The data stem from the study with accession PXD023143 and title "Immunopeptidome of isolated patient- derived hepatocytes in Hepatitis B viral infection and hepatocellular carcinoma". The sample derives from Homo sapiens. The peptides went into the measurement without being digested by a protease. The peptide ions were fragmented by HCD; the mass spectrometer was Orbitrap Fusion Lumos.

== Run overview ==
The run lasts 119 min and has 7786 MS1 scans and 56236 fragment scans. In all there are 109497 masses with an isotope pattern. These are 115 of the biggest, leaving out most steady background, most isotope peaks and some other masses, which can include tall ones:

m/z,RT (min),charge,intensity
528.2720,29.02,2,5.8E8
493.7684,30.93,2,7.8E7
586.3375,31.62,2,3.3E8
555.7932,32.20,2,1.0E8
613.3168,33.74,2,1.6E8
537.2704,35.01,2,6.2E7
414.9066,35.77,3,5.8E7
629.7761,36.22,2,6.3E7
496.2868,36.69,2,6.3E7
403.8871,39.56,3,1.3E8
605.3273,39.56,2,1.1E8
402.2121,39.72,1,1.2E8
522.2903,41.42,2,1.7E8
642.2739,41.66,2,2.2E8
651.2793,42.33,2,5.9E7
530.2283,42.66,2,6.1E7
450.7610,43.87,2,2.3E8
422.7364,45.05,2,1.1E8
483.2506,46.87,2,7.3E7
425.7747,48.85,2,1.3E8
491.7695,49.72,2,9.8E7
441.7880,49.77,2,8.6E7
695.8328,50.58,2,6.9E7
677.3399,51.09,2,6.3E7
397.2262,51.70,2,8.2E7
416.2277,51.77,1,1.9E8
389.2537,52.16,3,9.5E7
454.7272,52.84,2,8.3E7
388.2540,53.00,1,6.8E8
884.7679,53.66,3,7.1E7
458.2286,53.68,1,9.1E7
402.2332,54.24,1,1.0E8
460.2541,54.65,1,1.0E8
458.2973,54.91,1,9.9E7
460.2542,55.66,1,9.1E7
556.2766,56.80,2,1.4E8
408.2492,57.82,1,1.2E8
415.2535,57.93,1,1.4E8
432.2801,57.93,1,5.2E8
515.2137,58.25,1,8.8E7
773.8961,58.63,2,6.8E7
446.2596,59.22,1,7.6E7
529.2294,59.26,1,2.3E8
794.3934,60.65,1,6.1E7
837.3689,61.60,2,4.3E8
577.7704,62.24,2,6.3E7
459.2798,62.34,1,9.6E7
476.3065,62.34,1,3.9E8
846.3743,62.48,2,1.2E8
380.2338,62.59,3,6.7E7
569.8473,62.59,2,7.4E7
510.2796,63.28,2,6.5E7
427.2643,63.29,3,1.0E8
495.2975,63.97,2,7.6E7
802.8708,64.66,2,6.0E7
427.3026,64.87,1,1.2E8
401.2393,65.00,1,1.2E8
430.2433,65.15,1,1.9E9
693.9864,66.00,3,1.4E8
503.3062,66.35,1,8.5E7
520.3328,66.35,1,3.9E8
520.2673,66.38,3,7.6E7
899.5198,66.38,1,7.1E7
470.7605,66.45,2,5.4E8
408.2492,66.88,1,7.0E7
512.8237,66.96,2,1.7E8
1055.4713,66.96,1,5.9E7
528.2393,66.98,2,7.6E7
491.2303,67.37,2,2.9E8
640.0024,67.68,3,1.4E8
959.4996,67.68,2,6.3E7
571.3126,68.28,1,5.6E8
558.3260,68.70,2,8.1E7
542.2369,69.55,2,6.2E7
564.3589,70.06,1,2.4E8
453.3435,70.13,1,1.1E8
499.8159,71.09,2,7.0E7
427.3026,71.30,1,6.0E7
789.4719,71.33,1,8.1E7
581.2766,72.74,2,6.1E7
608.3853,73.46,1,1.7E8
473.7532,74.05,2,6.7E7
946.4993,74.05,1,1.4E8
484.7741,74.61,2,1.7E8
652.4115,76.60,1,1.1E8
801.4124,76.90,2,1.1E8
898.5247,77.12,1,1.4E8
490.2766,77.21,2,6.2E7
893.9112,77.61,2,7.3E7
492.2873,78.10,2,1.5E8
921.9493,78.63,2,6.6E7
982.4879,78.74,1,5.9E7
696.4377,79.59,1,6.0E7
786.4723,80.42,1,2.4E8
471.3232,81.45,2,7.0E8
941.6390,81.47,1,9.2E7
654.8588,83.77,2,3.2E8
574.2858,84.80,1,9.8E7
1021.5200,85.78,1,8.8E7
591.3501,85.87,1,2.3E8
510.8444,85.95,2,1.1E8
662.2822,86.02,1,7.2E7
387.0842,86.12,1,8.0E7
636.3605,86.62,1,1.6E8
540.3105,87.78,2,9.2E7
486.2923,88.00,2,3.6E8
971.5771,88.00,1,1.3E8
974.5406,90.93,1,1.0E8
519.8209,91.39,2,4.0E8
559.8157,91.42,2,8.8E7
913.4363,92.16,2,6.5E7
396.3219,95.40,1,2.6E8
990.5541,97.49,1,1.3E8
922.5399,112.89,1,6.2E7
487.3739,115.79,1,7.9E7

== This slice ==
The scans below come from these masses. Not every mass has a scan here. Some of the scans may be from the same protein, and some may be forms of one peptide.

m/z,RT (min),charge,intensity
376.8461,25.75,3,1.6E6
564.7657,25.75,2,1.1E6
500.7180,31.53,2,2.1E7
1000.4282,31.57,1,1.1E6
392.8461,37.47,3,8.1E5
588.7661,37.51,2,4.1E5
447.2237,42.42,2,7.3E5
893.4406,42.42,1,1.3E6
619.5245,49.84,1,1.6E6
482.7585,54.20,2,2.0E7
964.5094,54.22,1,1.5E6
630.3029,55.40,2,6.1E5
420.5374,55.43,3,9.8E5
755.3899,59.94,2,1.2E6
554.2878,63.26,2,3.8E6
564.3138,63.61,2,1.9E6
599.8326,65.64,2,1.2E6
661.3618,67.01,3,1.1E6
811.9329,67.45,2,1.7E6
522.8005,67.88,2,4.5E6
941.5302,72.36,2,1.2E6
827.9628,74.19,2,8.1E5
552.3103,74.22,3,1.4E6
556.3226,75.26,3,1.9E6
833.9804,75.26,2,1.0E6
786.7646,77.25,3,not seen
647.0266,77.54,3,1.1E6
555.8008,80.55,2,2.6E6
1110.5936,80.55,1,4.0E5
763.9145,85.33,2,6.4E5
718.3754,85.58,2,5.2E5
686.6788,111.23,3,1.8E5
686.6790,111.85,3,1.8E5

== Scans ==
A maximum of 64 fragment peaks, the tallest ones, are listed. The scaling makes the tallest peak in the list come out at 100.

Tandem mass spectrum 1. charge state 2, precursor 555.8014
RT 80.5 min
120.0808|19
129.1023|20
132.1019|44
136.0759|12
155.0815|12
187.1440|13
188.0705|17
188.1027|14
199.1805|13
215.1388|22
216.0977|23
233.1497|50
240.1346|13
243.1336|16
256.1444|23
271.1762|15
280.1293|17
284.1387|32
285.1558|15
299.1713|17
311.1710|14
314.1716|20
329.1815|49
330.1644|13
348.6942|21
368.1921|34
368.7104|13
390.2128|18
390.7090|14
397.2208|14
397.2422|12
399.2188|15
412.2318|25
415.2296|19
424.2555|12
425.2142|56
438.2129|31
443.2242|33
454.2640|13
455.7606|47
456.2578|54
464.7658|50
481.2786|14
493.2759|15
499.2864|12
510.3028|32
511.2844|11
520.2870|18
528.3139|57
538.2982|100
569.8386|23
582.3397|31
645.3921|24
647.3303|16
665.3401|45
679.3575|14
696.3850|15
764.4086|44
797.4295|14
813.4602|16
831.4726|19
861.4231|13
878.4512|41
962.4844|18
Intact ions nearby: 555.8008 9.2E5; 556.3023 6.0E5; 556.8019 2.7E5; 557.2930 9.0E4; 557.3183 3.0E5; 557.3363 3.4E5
Proposed sequence: [Gln->pyro-Glu]-QAPWKAVNTL, secure, 99%
Protein: Carbamoyl-phosphate synthase [ammonia], mitochondrial (CPS1, P31327)
Annotation:
ion	m/z
y8-H2O 2+ isotope	456.2578
y8 2+	464.7658
y2	233.1497
y3-H2O	329.1815
y8-H2O 2+	455.7606
b6	665.3401
b7	764.4086
y1	132.1019
b8	878.4512
internal PWKAV	582.3397
internal PWK	412.2318
y6	645.3921
y2-H2O	215.1388
y7	831.4726
b3	280.1293
y7-H2O	813.4602
b6-H2O	647.3303
internal AVN	285.1558
internal PWKAVN	696.3850
y3-NH3	330.1644
b8-NH3	861.4231
a2	155.0815
y5-H2O	499.2864

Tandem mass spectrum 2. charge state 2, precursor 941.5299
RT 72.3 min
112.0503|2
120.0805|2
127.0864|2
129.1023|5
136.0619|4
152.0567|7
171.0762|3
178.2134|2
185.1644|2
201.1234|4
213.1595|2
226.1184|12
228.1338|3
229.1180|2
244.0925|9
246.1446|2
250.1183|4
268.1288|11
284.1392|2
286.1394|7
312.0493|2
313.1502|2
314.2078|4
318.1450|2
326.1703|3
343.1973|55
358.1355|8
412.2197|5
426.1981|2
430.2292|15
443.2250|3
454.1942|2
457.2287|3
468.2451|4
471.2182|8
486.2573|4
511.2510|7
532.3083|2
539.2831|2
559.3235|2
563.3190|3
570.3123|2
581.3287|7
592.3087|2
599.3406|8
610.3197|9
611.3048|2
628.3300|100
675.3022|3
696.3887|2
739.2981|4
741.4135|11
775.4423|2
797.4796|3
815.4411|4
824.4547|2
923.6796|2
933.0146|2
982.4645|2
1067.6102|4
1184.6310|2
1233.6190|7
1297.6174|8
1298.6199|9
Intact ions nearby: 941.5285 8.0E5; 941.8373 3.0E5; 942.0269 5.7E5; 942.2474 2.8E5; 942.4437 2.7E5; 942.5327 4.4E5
Proposed sequence: VLDELKVAQAPWKAVNT, probable, 90%
Protein: Carbamoyl-phosphate synthase [ammonia], mitochondrial (CPS1, P31327)
Annotation:
ion	m/z
y7	815.4411
b10	1067.6102
b7	797.4796
b4	457.2287
y5	532.3083
b5	570.3123
y11	1184.6310
a2	185.1644
b14 2+	775.4423
precursor-NH3 2+	933.0146
b2	213.1595

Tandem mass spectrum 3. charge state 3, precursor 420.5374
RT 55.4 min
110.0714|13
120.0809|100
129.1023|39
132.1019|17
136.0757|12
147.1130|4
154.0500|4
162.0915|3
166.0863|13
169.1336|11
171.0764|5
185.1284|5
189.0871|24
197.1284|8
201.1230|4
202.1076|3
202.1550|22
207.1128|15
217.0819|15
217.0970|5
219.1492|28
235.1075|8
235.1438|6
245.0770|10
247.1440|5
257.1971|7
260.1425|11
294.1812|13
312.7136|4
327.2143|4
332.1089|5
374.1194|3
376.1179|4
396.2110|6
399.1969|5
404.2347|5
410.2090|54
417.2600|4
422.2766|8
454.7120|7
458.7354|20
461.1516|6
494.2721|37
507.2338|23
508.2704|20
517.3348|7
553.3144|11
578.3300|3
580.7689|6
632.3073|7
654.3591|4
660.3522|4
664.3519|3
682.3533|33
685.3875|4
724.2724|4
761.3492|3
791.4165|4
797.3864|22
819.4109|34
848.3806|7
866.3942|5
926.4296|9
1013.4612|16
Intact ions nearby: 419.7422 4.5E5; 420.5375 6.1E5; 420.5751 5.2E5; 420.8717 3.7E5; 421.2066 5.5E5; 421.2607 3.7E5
Proposed sequence: VFSEDEMKKF, secure, 99%
Protein: Carbamoyl-phosphate synthase [ammonia], mitochondrial (CPS1, P31327)
Annotation:
ion	m/z
Imm-F	120.0809
y5	682.3533
a2	219.1492
y8 2+	507.2338
y6	797.3864
y8	1013.4612
y2	294.1812
y1	166.0863
y4	553.3144
y7	926.4296
y3	422.2766
y7-H2O 2+	454.7120
internal SEDE	461.1516
y9 2+	580.7689
internal SED	332.1089
b2	247.1440
y6 2+	399.1969
internal DEM	376.1179
internal EDE	374.1194
y5-H2O	664.3519

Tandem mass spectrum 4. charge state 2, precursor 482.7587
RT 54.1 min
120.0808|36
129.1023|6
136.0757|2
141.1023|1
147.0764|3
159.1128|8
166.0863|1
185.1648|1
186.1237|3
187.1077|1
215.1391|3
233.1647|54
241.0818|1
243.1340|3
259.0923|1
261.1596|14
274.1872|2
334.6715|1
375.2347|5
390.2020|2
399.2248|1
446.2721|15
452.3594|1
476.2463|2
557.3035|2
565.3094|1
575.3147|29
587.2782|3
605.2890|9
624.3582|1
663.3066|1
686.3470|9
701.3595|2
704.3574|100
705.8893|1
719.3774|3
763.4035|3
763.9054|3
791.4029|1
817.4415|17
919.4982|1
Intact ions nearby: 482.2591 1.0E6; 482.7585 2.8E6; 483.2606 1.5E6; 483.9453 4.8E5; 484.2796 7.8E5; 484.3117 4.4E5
Proposed sequence: FLEEATRV, secure, 99%
Protein: Carbamoyl-phosphate synthase [ammonia], mitochondrial (CPS1, P31327)
Annotation:
ion	m/z
y6	704.3574
a2	233.1647
Imm-F	120.0808
y5	575.3147
y7	817.4415
y4	446.2721
b2	261.1596
y6-H2O	686.3470
y3	375.2347
internal LE-CO	215.1391
internal LE	243.1340
b3	390.2020
y5-H2O	557.3035
y2	274.1872
internal EE-H2O	241.0818
internal EE	259.0923

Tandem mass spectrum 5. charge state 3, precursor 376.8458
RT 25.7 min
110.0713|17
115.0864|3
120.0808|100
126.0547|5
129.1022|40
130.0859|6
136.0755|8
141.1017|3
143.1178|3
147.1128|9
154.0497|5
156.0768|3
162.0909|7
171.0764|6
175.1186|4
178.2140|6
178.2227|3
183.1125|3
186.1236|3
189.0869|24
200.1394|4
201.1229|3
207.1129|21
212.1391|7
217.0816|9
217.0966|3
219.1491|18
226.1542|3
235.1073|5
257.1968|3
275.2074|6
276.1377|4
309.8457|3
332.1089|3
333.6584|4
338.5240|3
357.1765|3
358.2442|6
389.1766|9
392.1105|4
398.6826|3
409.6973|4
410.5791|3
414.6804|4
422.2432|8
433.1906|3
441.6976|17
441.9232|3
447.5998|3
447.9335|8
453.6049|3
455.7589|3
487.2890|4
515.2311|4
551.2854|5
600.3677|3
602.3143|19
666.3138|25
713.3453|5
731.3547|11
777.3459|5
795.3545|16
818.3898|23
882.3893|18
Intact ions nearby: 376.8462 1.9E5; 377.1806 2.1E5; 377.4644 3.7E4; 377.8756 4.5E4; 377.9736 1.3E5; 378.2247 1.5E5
Compared with scan 3, this peptide measures about 131.07 Da lighter. Shifted by that mass, divided by the ion's charge: that scan's y4 to 422.2432 (y3 here), y5 to 551.2854 (y4 here), y6 to 666.3138 (y5 here), y6 2+ to 333.6584 (y5 2+ here), y7 to 795.3545 (y6 here).
Proposed sequence: VFSEDEM[Oxidation]KK, secure, 99%
Protein: Carbamoyl-phosphate synthase [ammonia], mitochondrial (CPS1, P31327)
Annotation:
ion	m/z
Imm-F	120.0808
y1-H2O	129.1022
y5	666.3138
internal SE-CO	189.0869
y7-CH4SO	818.3898
internal FS-CO	207.1129
y5-CH4SO	602.3143
y7	882.3893
a2	219.1491
y7 2+	441.6976
y6	795.3545
y6-CH4SO	731.3547
internal SE	217.0816
y1	147.1128
y6-H2O 2+	389.1766
y3	422.2432
y2	275.2074
y1-NH3	130.0859
y3-CH4SO	358.2442
y4	551.2854
internal FS	235.1073
y6-H2O	777.3459
y8 2+	515.2311
y7-CH4SO 2+	409.6973
y4-CH4SO	487.2890
internal M[Oxidation]K	276.1377
y5 2+	333.6584
internal DEM[Oxidation]	392.1105
internal SED	332.1089
internal FS-H2O	217.0966
y2-H2O	257.1968

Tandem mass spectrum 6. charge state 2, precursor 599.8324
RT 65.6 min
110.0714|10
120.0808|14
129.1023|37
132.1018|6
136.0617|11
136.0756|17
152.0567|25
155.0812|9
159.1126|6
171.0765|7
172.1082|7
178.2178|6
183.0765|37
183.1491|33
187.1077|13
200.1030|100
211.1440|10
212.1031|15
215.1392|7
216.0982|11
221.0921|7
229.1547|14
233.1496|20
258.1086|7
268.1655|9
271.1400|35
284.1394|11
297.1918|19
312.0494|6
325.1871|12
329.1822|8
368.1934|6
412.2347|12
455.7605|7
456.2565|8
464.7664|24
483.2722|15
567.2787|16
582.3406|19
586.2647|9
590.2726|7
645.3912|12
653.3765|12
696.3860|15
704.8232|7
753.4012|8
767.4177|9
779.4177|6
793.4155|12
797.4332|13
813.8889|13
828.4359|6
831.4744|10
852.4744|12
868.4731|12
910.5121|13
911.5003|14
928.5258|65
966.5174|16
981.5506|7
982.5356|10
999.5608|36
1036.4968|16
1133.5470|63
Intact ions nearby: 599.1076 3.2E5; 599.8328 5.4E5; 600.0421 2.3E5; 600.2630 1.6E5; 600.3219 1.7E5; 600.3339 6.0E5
Compared with scan 1, the neutral mass is about 88.06 Da heavier. The peaks in common include that scan's y1, y2, y6, y7 and y8 2+. Moved by the same mass: that scan's b3 to 368.1934 (b4 here), b6 to 753.4012 (b7 here), b7 to 852.4744 (b8 here), b8 to 966.5174 (b9 here).
Proposed sequence: AQAPWKAVNTL, secure, 99%
Protein: Carbamoyl-phosphate synthase [ammonia], mitochondrial (CPS1, P31327)
Annotation:
ion	m/z
b2	200.1030
y8	928.5258
b2-NH3	183.0765
y9	999.5608
b3	271.1400
y8 2+	464.7664
y2	233.1496
internal PWKAV	582.3406
b9	966.5174
internal APWK	483.2722
internal PWKAVN	696.3860
y8-NH3	911.5003
y8-H2O	910.5121
internal PWK	412.2347
b8	852.4744
y6	645.3912
internal PW	284.1394
internal NT	216.0982
y9-NH3	982.5356
y7	831.4744
b7	753.4012
y8-NH3 2+	456.2565
y3-H2O	329.1822
y2-H2O	215.1392
a2	172.1082
y9-H2O	981.5506
y8-H2O 2+	455.7605
y1	132.1018
b4	368.1934

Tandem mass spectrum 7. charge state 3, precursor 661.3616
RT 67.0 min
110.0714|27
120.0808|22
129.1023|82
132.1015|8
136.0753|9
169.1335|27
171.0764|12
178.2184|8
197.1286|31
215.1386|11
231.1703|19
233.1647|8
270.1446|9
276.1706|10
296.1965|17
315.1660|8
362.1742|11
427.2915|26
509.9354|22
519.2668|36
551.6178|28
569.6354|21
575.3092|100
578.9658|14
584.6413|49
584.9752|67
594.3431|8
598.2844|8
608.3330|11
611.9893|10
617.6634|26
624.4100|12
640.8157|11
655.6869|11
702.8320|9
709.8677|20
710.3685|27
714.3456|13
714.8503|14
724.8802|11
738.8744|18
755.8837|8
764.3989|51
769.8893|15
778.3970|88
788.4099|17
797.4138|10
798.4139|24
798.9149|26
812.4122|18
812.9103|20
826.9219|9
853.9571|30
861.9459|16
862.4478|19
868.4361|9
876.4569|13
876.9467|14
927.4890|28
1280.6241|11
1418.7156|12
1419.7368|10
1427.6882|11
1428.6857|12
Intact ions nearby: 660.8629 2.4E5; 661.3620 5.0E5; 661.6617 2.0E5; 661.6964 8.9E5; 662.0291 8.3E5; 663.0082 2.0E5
Proposed sequence: KFLEEATRVSQEHPVVL, secure, 99%
Protein: Carbamoyl-phosphate synthase [ammonia], mitochondrial (CPS1, P31327)
Annotation:
ion	m/z
b13 2+	778.3970
y15 2+	853.9571
y16 2+	927.4890
b12 2+ isotope	710.3685
Imm-H	110.0714
y4	427.2915
Imm-F	120.0808
b12 2+	709.8677
y2	231.1703
internal PVV	296.1965
y14-H2O 2+	788.4099
b13-NH3 2+	769.8893
b15 2+	876.4569
b12	1418.7156
precursor-NH3 3+	655.6869
b2	276.1706
y14 2+	797.4138
b14 2+	826.9219
b5-H2O 2+	315.1660
y1	132.1015

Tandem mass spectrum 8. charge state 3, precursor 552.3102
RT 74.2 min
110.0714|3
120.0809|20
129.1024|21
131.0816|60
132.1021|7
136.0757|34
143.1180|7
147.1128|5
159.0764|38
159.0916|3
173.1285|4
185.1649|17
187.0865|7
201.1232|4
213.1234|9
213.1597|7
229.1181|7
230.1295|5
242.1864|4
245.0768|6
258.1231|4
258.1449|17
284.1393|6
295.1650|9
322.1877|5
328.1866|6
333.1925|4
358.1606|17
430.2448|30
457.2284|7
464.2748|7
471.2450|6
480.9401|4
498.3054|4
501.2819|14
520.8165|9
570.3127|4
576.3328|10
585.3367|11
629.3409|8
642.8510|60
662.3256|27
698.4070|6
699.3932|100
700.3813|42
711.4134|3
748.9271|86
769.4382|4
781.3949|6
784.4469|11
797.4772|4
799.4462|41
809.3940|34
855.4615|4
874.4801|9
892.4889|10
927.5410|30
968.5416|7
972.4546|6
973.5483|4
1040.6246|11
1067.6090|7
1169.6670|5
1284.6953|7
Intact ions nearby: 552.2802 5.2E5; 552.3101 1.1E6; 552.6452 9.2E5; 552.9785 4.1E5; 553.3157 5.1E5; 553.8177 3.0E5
Proposed sequence: SAVLDELKVAQAPWK, secure, 99%
Protein: Carbamoyl-phosphate synthase [ammonia], mitochondrial (CPS1, P31327)
Annotation:
ion	m/z
y12 2+	699.3932
y13 2+	748.9271
y11 2+	642.8510
a2	131.0816
y6	700.3813
y7	799.4462
b2	159.0764
y8	927.5410
y3	430.2448
y1-H2O	129.1024
b3	258.1449
internal LDE	358.1606
internal VL-CO	185.1649
y4	501.2819
y9	1040.6246
y10 2+	585.3367
y14 2+	784.4469
y10-H2O 2+	576.3328
y9 2+	520.8165
y5	629.3409
internal VL	213.1597
internal LD	229.1181
internal VLDE	457.2284
y11	1284.6953
y8 2+	464.2748
internal DE	245.0768
internal PW	284.1393
internal VLD	328.1866
internal LDEL	471.2450
y1	147.1128
y10	1169.6670
y2	333.1925
internal LK	242.1864
internal LD-CO	201.1232
Imm-W	159.0916

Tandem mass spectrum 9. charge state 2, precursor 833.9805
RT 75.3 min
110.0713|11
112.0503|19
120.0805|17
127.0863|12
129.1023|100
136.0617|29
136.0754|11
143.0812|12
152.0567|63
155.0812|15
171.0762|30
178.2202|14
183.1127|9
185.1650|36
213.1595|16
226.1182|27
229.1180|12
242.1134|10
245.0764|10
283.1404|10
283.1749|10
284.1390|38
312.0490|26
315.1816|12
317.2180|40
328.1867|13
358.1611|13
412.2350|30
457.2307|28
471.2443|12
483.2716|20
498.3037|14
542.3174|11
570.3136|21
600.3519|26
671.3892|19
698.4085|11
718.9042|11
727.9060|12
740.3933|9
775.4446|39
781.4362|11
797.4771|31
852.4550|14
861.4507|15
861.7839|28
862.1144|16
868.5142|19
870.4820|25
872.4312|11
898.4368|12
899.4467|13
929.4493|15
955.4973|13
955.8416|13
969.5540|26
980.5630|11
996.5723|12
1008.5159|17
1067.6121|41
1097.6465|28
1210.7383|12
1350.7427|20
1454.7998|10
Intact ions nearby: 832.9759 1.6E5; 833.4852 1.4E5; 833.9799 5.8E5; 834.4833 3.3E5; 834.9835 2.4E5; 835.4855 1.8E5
Compared with scan 2, this peptide measures about 215.10 Da lighter. Shared peaks include scan 2's b2, b4, b5, b7, b10 and b14 2+. Shifted by that mass: that scan's y5 to 317.2180 (y3 here), y7 to 600.3519 (y5 here), y11 to 969.5540 (y9 here).
Proposed sequence: VLDELKVAQAPWKAV, secure, 99%
Protein: Carbamoyl-phosphate synthase [ammonia], mitochondrial (CPS1, P31327)
Annotation:
ion	m/z
b10	1067.6121
y3	317.2180
b14 2+	775.4446
a2	185.1650
b7	797.4771
internal PWK	412.2350
y10	1097.6465
b4	457.2307
y9	969.5540
y5	600.3519
y8	870.4820
b5	570.3136
internal APWK	483.2716
b12	1350.7427
y6	671.3892
b8	868.5142
b2	213.1595
internal LDE	358.1611
b3	328.1867
y13 2+	727.9060
internal LDEL	471.2443
b9	996.5723
y11	1210.7383
a5	542.3174
b6	698.4085
y13-H2O 2+	718.9042
y13	1454.7998

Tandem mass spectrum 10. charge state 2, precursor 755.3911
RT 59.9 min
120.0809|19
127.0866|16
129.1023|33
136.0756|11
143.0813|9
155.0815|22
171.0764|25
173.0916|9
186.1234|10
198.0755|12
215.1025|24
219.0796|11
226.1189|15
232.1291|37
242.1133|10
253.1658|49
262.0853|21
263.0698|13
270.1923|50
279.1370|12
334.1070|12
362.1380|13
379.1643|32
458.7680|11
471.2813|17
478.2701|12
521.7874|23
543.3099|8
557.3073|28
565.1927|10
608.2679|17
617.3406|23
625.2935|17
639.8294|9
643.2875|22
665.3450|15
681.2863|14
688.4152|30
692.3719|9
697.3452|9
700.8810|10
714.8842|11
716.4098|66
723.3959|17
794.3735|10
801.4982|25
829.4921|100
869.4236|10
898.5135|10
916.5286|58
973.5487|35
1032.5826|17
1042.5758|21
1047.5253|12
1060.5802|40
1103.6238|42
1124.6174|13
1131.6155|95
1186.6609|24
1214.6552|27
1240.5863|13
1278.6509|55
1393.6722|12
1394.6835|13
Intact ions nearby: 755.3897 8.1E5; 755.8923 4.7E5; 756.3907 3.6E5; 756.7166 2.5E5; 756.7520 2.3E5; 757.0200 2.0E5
Proposed sequence: LRPSYVLSGSAM[Oxidation]NV, secure, 99%
Protein: Carbamoyl-phosphate synthase [ammonia], mitochondrial (CPS1, P31327)
Annotation:
ion	m/z
b7	829.4921
b11	1131.6155
b6	716.4098
b8	916.5286
b12	1278.6509
b2	270.1923
b2-NH3	253.1658
a11	1103.6238
b10	1060.5802
y2	232.1291
b9	973.5487
y3	379.1643
a6	688.4152
b11-H2O 2+	557.3073
b12-CH4SO	1214.6552
a7	801.4982
y2-NH3	215.1025
b10-H2O 2+	521.7874
b5	617.3406
internal M[Oxidation]N	262.0853
b10-H2O	1042.5758
a10	1032.5826
precursor-CH4SO 2+	723.3959
y7	681.2863
y3-NH3	362.1380
y12	1240.5863
b9-H2O 2+	478.2701
Imm-Y	136.0756
internal AM[Oxidation]	219.0796
b8 2+	458.7680
b8-H2O	898.5135
y8	794.3735
b12 2+	639.8294

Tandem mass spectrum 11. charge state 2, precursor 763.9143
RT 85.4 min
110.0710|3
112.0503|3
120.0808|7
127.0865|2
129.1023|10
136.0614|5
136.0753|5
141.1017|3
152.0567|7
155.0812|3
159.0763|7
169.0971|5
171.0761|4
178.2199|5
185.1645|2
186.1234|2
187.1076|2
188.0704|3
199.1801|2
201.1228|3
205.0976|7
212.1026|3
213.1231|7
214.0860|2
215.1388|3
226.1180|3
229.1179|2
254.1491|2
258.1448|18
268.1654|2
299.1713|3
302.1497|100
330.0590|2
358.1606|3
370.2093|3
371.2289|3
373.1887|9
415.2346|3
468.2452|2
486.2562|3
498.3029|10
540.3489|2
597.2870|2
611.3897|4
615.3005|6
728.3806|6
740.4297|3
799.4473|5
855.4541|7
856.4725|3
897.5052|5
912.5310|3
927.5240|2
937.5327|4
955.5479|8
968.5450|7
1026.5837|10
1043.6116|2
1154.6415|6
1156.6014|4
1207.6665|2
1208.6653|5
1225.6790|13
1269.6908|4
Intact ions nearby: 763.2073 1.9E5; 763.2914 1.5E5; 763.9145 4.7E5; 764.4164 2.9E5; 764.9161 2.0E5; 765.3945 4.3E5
Against scan 8, this peptide measures about 128.09 Da lighter. The peaks in common include scan 8's b2 and b3. Shifted by that mass: scan 8's y2 to 205.0976 (y1 here), y3 to 302.1497 (y2 here), y4 to 373.1887 (y3 here), y8 to 799.4473 (y7 here), y9 to 912.5310 (y8 here).
Proposed sequence: SAVLDELKVAQAPW, secure, 99%
Protein: Carbamoyl-phosphate synthase [ammonia], mitochondrial (CPS1, P31327)
Annotation:
ion	m/z
y2	302.1497
b3	258.1448
b12	1225.6790
b10	1026.5837
y3	373.1887
b9	955.5479
y1	205.0976
b2	159.0763
b11	1154.6415
b6	615.3005
b7	728.3806
internal AP	169.0971
y7	799.4473
y11	1269.6908
y10	1156.6014
b9-H2O	937.5327
internal LD-CO	201.1228
b4	371.2289
internal AP-CO	141.1017
y8	912.5310
internal LDE	358.1606
internal VAQA	370.2093
internal VAQ	299.1713
b5	486.2562
b8	856.4725
b12-H2O	1207.6665
b6-H2O	597.2870
internal LD	229.1179
b5-H2O	468.2452

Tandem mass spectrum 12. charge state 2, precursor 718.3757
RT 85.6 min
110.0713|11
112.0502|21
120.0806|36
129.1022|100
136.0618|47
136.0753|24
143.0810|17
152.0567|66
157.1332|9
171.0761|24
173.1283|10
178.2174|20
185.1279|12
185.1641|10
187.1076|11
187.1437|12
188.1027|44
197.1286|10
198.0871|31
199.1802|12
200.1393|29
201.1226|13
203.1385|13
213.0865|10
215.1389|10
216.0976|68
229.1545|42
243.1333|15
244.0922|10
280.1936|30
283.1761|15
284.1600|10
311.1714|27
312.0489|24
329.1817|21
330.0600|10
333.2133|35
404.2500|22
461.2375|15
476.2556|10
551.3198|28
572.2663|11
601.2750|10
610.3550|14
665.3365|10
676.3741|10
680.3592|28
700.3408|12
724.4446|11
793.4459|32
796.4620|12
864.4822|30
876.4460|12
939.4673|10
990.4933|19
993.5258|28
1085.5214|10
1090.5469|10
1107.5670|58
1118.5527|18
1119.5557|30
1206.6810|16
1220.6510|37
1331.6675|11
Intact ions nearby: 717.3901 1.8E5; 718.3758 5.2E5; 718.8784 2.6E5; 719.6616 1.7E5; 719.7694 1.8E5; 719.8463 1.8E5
Proposed sequence: NTLNEALEFAKSV, secure, 99%
Protein: Carbamoyl-phosphate synthase [ammonia], mitochondrial (CPS1, P31327)
Annotation:
ion	m/z
b2	216.0976
y10	1107.5670
a2	188.1027
y11	1220.6510
Imm-F	120.0806
y3	333.2133
y7	793.4459
b2-H2O	198.0871
y8	864.4822
y6	680.3592
y5	551.3198
y9	993.5258
b3-H2O	311.1714
y4	404.2500
b3	329.1817
internal ALEF	461.2375
b5	572.2663
y2-H2O	187.1076
y10-NH3	1090.5469
b10-H2O	1085.5214

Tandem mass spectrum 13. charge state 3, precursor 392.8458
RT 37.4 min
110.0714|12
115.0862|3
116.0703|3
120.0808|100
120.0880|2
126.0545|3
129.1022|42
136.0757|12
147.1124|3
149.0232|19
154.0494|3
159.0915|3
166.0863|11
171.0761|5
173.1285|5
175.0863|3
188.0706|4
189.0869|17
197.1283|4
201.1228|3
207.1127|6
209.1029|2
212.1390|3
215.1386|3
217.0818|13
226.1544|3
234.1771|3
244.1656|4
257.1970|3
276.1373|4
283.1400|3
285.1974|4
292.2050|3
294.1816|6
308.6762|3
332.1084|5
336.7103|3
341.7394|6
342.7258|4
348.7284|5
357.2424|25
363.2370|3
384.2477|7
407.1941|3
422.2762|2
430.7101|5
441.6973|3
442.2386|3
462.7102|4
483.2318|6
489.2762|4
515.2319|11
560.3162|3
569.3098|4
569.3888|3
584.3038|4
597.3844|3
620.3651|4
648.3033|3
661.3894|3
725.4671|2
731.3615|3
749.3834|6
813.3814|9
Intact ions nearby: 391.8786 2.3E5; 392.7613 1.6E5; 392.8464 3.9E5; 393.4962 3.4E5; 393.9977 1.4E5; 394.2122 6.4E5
Against scan 3, the neutral mass is about 83.07 Da lighter. The peaks in common include that scan's y1, y2 and y3.
Proposed sequence: FSEDEM[Oxidation]KKF, secure, 99%
Protein: Carbamoyl-phosphate synthase [ammonia], mitochondrial (CPS1, P31327)
Annotation:
ion	m/z
Imm-F	120.0808
y1	166.0863
y8 2+	515.2319
y6	813.3814
a2	207.1127
y8-CH4SO 2+	483.2318
y6-CH4SO	749.3834
y2	294.1816
internal SED	332.1084
y4	569.3098
y7-H2O 2+	462.7102
y6 2+	407.1941
y3	422.2762

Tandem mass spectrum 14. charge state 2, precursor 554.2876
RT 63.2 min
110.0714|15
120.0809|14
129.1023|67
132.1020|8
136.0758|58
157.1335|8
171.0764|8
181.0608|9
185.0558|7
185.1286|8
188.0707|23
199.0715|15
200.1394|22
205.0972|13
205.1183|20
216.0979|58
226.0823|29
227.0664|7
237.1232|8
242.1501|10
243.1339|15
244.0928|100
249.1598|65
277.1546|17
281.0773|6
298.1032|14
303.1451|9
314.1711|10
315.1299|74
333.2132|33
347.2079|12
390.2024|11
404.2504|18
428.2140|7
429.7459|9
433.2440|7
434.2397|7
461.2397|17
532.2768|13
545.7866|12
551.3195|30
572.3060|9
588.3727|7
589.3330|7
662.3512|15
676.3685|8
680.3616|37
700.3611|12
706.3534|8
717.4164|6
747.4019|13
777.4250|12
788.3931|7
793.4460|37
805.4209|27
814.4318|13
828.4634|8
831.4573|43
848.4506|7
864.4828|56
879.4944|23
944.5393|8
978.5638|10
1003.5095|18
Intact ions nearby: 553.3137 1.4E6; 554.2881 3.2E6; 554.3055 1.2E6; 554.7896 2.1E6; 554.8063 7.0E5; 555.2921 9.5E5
Against scan 12, this peptide measures about 328.18 Da lighter. The peaks in common include that scan's y3, y4, y5, y6, y7 and y8. Shifted by that mass: scan 12's b5 to 244.0928 (b2 here).
Proposed sequence: NEALEFAKSV, secure, 99%
Protein: Carbamoyl-phosphate synthase [ammonia], mitochondrial (CPS1, P31327)
Annotation:
ion	m/z
b2	244.0928
b3	315.1299
a2	216.0979
y8	864.4828
y6	680.3616
y7	793.4460
y3	333.2132
y5	551.3195
b2-H2O	226.0823
internal AK	200.1394
y2	205.1183
y4	404.2504
internal ALEF	461.2397
y6-H2O	662.3512
internal LE	243.1339
Imm-F	120.0809
b3-NH3	298.1032
internal FAK	347.2079
internal LEF	390.2024
internal EAL	314.1711
internal AL-CO	157.1335
internal AL	185.1286
internal FAKS	434.2397
b4	428.2140
b2-NH3	227.0664

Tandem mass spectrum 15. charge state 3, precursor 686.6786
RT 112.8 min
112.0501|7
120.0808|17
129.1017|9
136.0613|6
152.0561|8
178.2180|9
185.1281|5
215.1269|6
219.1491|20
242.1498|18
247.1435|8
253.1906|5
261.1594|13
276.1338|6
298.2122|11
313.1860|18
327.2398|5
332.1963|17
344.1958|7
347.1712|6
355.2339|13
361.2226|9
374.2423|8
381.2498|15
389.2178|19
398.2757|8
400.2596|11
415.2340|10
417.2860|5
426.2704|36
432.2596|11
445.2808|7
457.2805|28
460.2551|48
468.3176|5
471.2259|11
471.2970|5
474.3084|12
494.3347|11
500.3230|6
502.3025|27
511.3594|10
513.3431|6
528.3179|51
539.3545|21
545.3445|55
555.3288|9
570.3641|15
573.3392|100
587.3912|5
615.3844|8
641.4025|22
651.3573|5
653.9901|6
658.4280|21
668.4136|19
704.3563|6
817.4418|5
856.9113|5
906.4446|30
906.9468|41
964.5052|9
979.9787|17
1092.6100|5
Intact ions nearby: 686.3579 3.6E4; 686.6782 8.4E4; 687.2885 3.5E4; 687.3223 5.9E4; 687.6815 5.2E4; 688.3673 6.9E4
Compared with scan 3, the neutral mass is about 798.42 Da heavier. The peaks in common include scan 3's b2. Shifted by that mass, divided by the ion's charge: scan 3's y1 to 964.5052 (y8 here), y2 to 1092.6100 (y9 here), y8 2+ to 906.4446 (y15 2+ here), y9 2+ to 979.9787 (y16 2+ here).
Proposed sequence: VFSEDEMKKFLEEATRV, probable, 90%
Protein: Carbamoyl-phosphate synthase [ammonia], mitochondrial (CPS1, P31327)
Annotation:
ion	m/z
y15 2+ isotope	906.9468
y15 2+	906.4446
a2	219.1491
y16 2+	979.9787
Imm-F	120.0808
y8	964.5052
b2	247.1435
y6	704.3563
y4-NH3 2+	215.1269
y7	817.4418
y9	1092.6100

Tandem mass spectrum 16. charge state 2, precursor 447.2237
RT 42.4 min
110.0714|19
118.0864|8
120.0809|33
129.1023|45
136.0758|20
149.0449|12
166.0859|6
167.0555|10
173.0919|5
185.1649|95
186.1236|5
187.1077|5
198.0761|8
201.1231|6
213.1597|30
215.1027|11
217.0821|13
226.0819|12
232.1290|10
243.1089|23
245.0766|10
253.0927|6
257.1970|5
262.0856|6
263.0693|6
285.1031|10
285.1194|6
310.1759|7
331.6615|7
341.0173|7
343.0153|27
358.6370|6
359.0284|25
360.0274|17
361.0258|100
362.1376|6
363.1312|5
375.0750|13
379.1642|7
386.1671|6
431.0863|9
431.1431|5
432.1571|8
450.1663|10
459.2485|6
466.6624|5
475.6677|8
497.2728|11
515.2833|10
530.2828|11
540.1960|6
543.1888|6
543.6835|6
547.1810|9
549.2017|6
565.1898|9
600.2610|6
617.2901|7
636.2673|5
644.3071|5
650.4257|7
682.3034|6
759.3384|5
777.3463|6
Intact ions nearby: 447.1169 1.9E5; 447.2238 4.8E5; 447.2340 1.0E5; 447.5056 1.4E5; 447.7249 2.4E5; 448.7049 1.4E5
Against scan 10, this peptide measures about 616.33 Da lighter. Recurring here: that scan's y2 and y3. Shifted by that mass: that scan's b7 to 213.1597 (b2 here), b11 to 515.2833 (b6 here).
Proposed sequence: VLSGSAM[Oxidation]NV, secure, 99%
Protein: Carbamoyl-phosphate synthase [ammonia], mitochondrial (CPS1, P31327)
Annotation:
ion	m/z
a2	185.1649
b2	213.1597
b6-H2O	497.2728
y2-NH3	215.1027
y2	232.1290
b6	515.2833
y1	118.0864
y3	379.1642
y7-CH4SO	617.2901
y3-NH3	362.1376
y8-NH3	777.3463
b7-H2O	644.3071
internal GSAM[Oxidation]	363.1312
b8-NH3	759.3384

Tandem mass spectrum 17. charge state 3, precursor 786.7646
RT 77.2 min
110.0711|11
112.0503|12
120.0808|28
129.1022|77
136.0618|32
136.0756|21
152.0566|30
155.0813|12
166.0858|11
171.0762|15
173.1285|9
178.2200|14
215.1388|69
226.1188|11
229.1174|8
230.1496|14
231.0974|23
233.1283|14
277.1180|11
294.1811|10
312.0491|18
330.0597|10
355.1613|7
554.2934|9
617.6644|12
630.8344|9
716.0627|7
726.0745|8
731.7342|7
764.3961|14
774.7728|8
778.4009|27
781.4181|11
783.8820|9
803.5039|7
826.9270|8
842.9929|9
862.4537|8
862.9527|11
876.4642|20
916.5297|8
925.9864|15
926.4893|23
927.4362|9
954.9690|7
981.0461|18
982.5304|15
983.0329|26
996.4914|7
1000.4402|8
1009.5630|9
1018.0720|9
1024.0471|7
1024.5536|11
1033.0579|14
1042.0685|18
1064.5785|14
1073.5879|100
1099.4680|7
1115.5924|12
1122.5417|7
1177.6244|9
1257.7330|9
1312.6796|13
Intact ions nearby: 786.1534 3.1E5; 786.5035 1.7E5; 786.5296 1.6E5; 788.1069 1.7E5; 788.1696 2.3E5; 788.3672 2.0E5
Relative to scan 7, this peptide measures about 376.21 Da heavier. Shared peaks include scan 7's b13 2+, b14 2+ and b15 2+. Shifted by that mass, divided by the ion's charge: that scan's y4 to 803.5039 (y7 here), y15 2+ to 1042.0685 (y18 2+ here), y16 2+ to 1115.5924 (y19 2+ here).
Proposed sequence: KFLEEATRVSQEHPVVLTKF, probable, 90%
Protein: Carbamoyl-phosphate synthase [ammonia], mitochondrial (CPS1, P31327)
Annotation:
ion	m/z
Imm-F	120.0808
b13 2+	778.4009
b17 2+ isotope	983.0329
b16 2+ isotope	926.4893
b15 2+	876.4642
y18 2+	1042.0685
b17 2+	982.5304
b16 2+	925.9864
b18 2+	1033.0579
y19 2+	1115.5924
b18-NH3 2+	1024.5536
y1	166.0858
Imm-H	110.0711
y2	294.1811
b14 2+	826.9270
y7	803.5039
b18-H2O 2+	1024.0471

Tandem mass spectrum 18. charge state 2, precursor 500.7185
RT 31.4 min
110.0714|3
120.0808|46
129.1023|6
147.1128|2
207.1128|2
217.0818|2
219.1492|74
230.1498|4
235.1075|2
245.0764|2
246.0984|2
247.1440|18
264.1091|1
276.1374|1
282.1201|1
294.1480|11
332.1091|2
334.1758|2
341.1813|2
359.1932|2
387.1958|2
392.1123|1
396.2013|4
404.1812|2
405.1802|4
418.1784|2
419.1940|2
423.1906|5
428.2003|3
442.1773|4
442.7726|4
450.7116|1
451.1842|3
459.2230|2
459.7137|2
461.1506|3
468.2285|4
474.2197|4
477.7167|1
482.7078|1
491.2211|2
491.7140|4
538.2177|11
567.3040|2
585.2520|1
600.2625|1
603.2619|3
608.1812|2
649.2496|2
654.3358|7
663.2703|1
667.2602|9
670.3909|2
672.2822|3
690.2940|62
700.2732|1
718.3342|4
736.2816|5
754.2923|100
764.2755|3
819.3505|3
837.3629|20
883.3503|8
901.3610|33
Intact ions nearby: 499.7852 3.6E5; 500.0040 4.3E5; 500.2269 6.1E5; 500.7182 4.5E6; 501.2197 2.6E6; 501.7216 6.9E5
Against scan 5, the neutral mass is about 128.09 Da lighter. The peaks in common include that scan's y1. Moved by the same mass: that scan's y3 to 294.1480 (y2 here), y4 to 423.1906 (y3 here), y5 to 538.2177 (y4 here), y6 to 667.2602 (y5 here), y7 to 754.2923 (y6 here).
Proposed sequence: VFSEDEM[Oxidation]K, secure, 99%
Protein: Carbamoyl-phosphate synthase [ammonia], mitochondrial (CPS1, P31327)
Annotation:
ion	m/z
y6	754.2923
a2	219.1492
y6-CH4SO	690.2940
Imm-F	120.0808
y7	901.3610
y7-CH4SO	837.3629
b2	247.1440
y4	538.2177
y2	294.1480
y5	667.2602
y7-H2O	883.3503
y1-H2O	129.1023
y3	423.1906
y6-H2O	736.2816
y3-H2O	405.1802
y4-CH4SO	474.2197
precursor-H2O 2+	491.7140
y7-H2O 2+	442.1773
y2-CH4SO	230.1498
y5-CH4SO	603.2619
internal SEDE	461.1506
y7 2+	451.1842
internal FS	235.1075
y1	147.1128
internal FS-CO	207.1128
y5-H2O	649.2496
internal SED	332.1091
b3	334.1758
y3-CH4SO	359.1932
internal ED	245.0764
internal SE	217.0818
y2-H2O	276.1374
internal DEM[Oxidation]	392.1123

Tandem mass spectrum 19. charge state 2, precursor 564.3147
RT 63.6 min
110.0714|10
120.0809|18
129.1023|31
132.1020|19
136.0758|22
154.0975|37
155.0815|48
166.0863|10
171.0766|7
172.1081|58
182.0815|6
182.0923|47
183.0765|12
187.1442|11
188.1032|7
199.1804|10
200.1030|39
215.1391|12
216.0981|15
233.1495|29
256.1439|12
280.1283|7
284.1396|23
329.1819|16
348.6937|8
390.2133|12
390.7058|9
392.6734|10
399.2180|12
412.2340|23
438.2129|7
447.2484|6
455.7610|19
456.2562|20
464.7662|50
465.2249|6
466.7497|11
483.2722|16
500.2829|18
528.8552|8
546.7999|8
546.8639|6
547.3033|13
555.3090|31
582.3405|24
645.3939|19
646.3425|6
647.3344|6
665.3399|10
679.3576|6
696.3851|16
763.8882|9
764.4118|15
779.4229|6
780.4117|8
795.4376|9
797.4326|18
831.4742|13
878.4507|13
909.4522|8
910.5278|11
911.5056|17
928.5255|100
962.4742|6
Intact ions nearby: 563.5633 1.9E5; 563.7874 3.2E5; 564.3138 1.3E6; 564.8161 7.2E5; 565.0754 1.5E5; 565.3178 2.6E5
Compared with scan 1, the neutral mass is about 17.03 Da heavier. Recurring here: scan 1's y1, y2, y6, y7 and y8 2+.
Proposed sequence: QAPWKAVNTL, secure, 99%
Protein: Carbamoyl-phosphate synthase [ammonia], mitochondrial (CPS1, P31327)
Annotation:
ion	m/z
y8	928.5255
a2	172.1081
y8 2+	464.7662
b2-H2O	182.0923
b2	200.1030
precursor-H2O 2+	555.3090
y2	233.1495
internal PWKAV	582.3405
internal PW	284.1396
internal PWK	412.2340
y8-NH3 2+	456.2562
y6	645.3939
y1	132.1020
y8-H2O 2+	455.7610
y9 2+	500.2829
y8-NH3	911.5056
internal PWKAVN	696.3851
internal APWK	483.2722
y3-H2O	329.1819
b7-NH3	764.4118
internal NT	216.0981
y7	831.4742
b8-NH3	878.4507
y2-H2O	215.1391
b2-NH3	183.0765
internal PW-CO	256.1439
b6-NH3	665.3399
internal NT-CO	188.1032
b3-NH3	280.1283
b4-H2O	465.2249

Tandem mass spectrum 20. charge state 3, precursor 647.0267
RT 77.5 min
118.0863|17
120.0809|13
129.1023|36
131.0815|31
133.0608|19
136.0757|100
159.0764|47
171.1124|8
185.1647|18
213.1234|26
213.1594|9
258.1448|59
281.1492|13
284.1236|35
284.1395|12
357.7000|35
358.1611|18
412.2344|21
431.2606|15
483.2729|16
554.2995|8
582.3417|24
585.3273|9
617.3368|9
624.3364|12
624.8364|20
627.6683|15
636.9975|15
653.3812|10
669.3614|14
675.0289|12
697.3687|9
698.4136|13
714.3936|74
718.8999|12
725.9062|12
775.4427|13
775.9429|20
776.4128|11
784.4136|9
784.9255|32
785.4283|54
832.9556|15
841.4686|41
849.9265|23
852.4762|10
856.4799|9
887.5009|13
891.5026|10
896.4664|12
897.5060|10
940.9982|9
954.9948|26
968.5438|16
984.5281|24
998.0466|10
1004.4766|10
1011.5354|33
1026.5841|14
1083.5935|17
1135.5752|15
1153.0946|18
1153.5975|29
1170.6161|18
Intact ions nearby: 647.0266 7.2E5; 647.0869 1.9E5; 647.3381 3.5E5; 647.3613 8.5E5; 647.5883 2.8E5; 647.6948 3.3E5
Compared with scan 8, the neutral mass is about 284.15 Da heavier. Shared peaks include scan 8's b2 and b3. Shifted by that mass: that scan's y1 to 431.2606 (y4 here), y2 to 617.3368 (y5 here), y3 to 714.3936 (y6 here), y4 to 785.4283 (y7 here), y6 to 984.5281 (y9 here).
Proposed sequence: SAVLDELKVAQAPWKAVN, secure, 99%
Protein: Carbamoyl-phosphate synthase [ammonia], mitochondrial (CPS1, P31327)
Annotation:
ion	m/z
y6	714.3936
b3	258.1448
y7	785.4283
b2	159.0764
y15 2+	841.4686
y6 2+	357.7000
y14 2+	784.9255
a2	131.0815
internal PWKAV	582.3417
y9	984.5281
internal PWK	412.2344
y1	133.0608
internal LDE	358.1611
internal VL-CO	185.1647
y10	1083.5935
internal APWK	483.2729
y15-NH3 2+	832.9556
y4	431.2606
b10	1026.5841
y8-NH3	896.4664
y13-NH3 2+	718.8999
internal PW	284.1395
y14-NH3 2+	776.4128
y5	617.3368
b8	856.4799
internal VL	213.1594
y6-NH3	697.3687
internal AV	171.1124

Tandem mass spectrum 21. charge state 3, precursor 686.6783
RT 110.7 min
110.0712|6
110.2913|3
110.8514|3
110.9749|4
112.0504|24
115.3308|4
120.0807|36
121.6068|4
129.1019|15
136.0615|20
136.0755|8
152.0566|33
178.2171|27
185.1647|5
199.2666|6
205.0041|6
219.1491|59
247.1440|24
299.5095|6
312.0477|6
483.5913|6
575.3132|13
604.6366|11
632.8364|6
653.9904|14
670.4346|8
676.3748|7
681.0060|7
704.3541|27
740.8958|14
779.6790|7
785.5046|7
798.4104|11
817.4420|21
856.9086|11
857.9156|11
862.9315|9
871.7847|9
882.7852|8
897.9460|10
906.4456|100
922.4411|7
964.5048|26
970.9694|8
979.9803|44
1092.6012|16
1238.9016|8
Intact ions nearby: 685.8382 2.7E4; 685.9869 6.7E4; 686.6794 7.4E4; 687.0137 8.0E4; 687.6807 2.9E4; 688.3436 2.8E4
The same precursor as scan 15, but 2 min earlier. The peaks in common include scan 15's b2, y6, y7, y8, y9, y15 2+ and y16 2+.
Proposed sequence: VFSEDEMKKFLEEATRV, secure, 99%
Protein: Carbamoyl-phosphate synthase [ammonia], mitochondrial (CPS1, P31327)
Annotation:
ion	m/z
y15 2+	906.4456
a2	219.1491
y16 2+	979.9803
Imm-F	120.0807
y6	704.3541
y8	964.5048
b2	247.1440
y7	817.4420
y9	1092.6012
y12 2+	740.8958
y5	575.3132
y13 2+	798.4104
y15 3+	604.6366
y14 2+	862.9315
b16 2+	970.9694
y11 2+	676.3748
precursor-NH3 3+	681.0060

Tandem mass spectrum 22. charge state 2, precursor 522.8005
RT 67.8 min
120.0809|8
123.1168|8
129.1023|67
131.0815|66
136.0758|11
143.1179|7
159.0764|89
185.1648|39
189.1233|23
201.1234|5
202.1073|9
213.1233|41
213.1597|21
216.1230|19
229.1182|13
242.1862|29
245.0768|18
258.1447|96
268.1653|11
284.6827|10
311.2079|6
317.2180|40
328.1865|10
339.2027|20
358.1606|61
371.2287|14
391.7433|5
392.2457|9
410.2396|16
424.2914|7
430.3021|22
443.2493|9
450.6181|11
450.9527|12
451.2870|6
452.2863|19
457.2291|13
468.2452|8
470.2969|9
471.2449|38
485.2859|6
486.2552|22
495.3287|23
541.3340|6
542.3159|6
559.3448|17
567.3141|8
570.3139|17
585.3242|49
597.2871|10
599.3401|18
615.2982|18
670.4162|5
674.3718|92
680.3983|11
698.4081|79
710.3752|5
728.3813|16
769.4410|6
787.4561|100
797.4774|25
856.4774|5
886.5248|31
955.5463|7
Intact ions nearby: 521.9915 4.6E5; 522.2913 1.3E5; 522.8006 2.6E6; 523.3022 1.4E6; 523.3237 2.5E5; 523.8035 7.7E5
Compared with scan 11, the neutral mass is about 482.23 Da lighter. The peaks in common include scan 11's b2, b3, b4, b5, b6, b7, b8 and b9. Shifted by that mass: that scan's y7 to 317.2180 (y3 here), y8 to 430.3021 (y4 here), y10 to 674.3718 (y6 here), y11 to 787.4561 (y7 here).
Proposed sequence: SAVLDELKVA, secure, 99%
Protein: Carbamoyl-phosphate synthase [ammonia], mitochondrial (CPS1, P31327)
Annotation:
ion	m/z
y7	787.4561
b3	258.1447
y6	674.3718
b2	159.0764
a2	131.0815
internal LDE	358.1606
y3	317.2180
internal VL-CO	185.1648
internal LDEL	471.2449
y8	886.5248
internal LK	242.1862
y2	189.1233
b5	486.2552
y4	430.3021
internal VL	213.1597
b6	615.2982
internal DE	245.0768
y5	559.3448
b7	728.3813
b4	371.2287
internal LD	229.1182
internal VLDE	457.2291
b6-H2O	597.2871
internal VLD	328.1865
internal ELKV	470.2969
b5-H2O	468.2452
b9	955.5463
y5-H2O	541.3340
y5-NH3	542.3159
y7-H2O	769.4410
internal LD-CO	201.1234
b8	856.4774
b7-H2O	710.3752

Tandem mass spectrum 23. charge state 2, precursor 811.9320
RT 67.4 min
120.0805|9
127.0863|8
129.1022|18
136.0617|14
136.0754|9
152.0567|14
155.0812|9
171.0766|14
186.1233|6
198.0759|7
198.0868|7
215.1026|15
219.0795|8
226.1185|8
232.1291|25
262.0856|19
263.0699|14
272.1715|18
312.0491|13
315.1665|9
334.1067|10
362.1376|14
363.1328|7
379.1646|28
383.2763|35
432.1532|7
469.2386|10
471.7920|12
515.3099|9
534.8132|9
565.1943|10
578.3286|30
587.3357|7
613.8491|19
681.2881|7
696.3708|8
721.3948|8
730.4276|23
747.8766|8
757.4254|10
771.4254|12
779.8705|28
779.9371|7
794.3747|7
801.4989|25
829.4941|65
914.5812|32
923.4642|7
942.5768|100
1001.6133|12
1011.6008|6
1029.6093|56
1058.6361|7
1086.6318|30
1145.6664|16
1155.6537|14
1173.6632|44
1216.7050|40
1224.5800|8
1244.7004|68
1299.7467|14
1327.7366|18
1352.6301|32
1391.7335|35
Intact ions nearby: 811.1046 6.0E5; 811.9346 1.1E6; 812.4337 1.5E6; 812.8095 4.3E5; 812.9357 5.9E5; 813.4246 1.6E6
Relative to scan 10, the neutral mass is about 113.08 Da heavier. Recurring here: scan 10's y2, y3, y7 and y8. Moved by the same mass: that scan's b2 to 383.2763 (b3 here), b5 to 730.4276 (b6 here), b6 to 829.4941 (b7 here), b7 to 942.5768 (b8 here), b8 to 1029.6093 (b9 here).
Proposed sequence: LLRPSYVLSGSAM[Oxidation]NV, secure, 99%
Protein: Carbamoyl-phosphate synthase [ammonia], mitochondrial (CPS1, P31327)
Annotation:
ion	m/z
b8	942.5768
b12	1244.7004
b7	829.4941
b9	1029.6093
b11	1173.6632
a12	1216.7050
b3	383.2763
b13	1391.7335
a8	914.5812
b11-H2O 2+	578.3286
b10	1086.6318
y3	379.1646
a7	801.4989
y2	232.1291
b6	730.4276
internal M[Oxidation]N	262.0856
b12-H2O 2+	613.8491
b13-CH4SO	1327.7366
a11	1145.6664
y2-NH3	215.1026
y3-NH3	362.1376
b11-H2O	1155.6537
a9	1001.6133
b8 2+	471.7920
y3-CH4SO	315.1665
b10-H2O 2+	534.8132
b9 2+	515.3099
Imm-Y	136.0754
internal AM[Oxidation]	219.0795
b13 2+	696.3708
b11 2+	587.3357
y8	794.3747
y7	681.2881
a10	1058.6361
internal GSAM[Oxidation]	363.1328
precursor-CH4SO 2+	779.9371
b9-H2O	1011.6008

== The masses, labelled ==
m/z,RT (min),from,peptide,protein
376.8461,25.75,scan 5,VFSEDEM[Oxidation]KK,CPS1
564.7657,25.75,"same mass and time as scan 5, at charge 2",VFSEDEM[Oxidation]KK,CPS1
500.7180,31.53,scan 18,VFSEDEM[Oxidation]K,CPS1
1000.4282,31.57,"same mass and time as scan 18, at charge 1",VFSEDEM[Oxidation]K,CPS1
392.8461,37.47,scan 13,FSEDEM[Oxidation]KKF,CPS1
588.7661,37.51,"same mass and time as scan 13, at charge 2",FSEDEM[Oxidation]KKF,CPS1
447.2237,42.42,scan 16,VLSGSAM[Oxidation]NV,CPS1
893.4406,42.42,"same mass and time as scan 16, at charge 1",VLSGSAM[Oxidation]NV,CPS1
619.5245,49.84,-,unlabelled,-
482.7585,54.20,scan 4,FLEEATRV,CPS1
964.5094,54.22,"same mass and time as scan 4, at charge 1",FLEEATRV,CPS1
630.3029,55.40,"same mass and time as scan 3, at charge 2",VFSEDEMKKF,CPS1
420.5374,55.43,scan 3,VFSEDEMKKF,CPS1
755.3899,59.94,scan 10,LRPSYVLSGSAM[Oxidation]NV,CPS1
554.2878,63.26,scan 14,NEALEFAKSV,CPS1
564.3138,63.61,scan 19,QAPWKAVNTL,CPS1
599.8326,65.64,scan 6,AQAPWKAVNTL,CPS1
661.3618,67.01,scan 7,KFLEEATRVSQEHPVVL,CPS1
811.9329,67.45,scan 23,LLRPSYVLSGSAM[Oxidation]NV,CPS1
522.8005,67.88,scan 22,SAVLDELKVA,CPS1
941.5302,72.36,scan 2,VLDELKVAQAPWKAVNT,CPS1
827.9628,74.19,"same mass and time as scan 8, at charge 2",SAVLDELKVAQAPWK,CPS1
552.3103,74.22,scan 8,SAVLDELKVAQAPWK,CPS1
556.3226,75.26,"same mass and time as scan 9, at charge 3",VLDELKVAQAPWKAV,CPS1
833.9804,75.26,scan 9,VLDELKVAQAPWKAV,CPS1
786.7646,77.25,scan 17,KFLEEATRVSQEHPVVLTKF,CPS1
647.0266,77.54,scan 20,SAVLDELKVAQAPWKAVN,CPS1
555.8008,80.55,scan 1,[Gln->pyro-Glu]-QAPWKAVNTL,CPS1
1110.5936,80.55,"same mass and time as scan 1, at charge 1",[Gln->pyro-Glu]-QAPWKAVNTL,CPS1
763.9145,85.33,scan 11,SAVLDELKVAQAPW,CPS1
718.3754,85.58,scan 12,NTLNEALEFAKSV,CPS1
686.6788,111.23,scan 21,VFSEDEMKKFLEEATRV,CPS1
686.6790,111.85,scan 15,VFSEDEMKKFLEEATRV,CPS1

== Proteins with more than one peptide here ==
- Scans 1, 2, 3, 4, 5, 6, 7, 8, 9, 10, 11, 12, 13, 14, 15, 16, 17, 18, 19, 20, 21, 22 and 23: 21 peptides of Carbamoyl-phosphate synthase [ammonia], mitochondrial (CPS1, P31327). These scans cover residues 1093-1122 and 1127-1169 of its 1500 residues.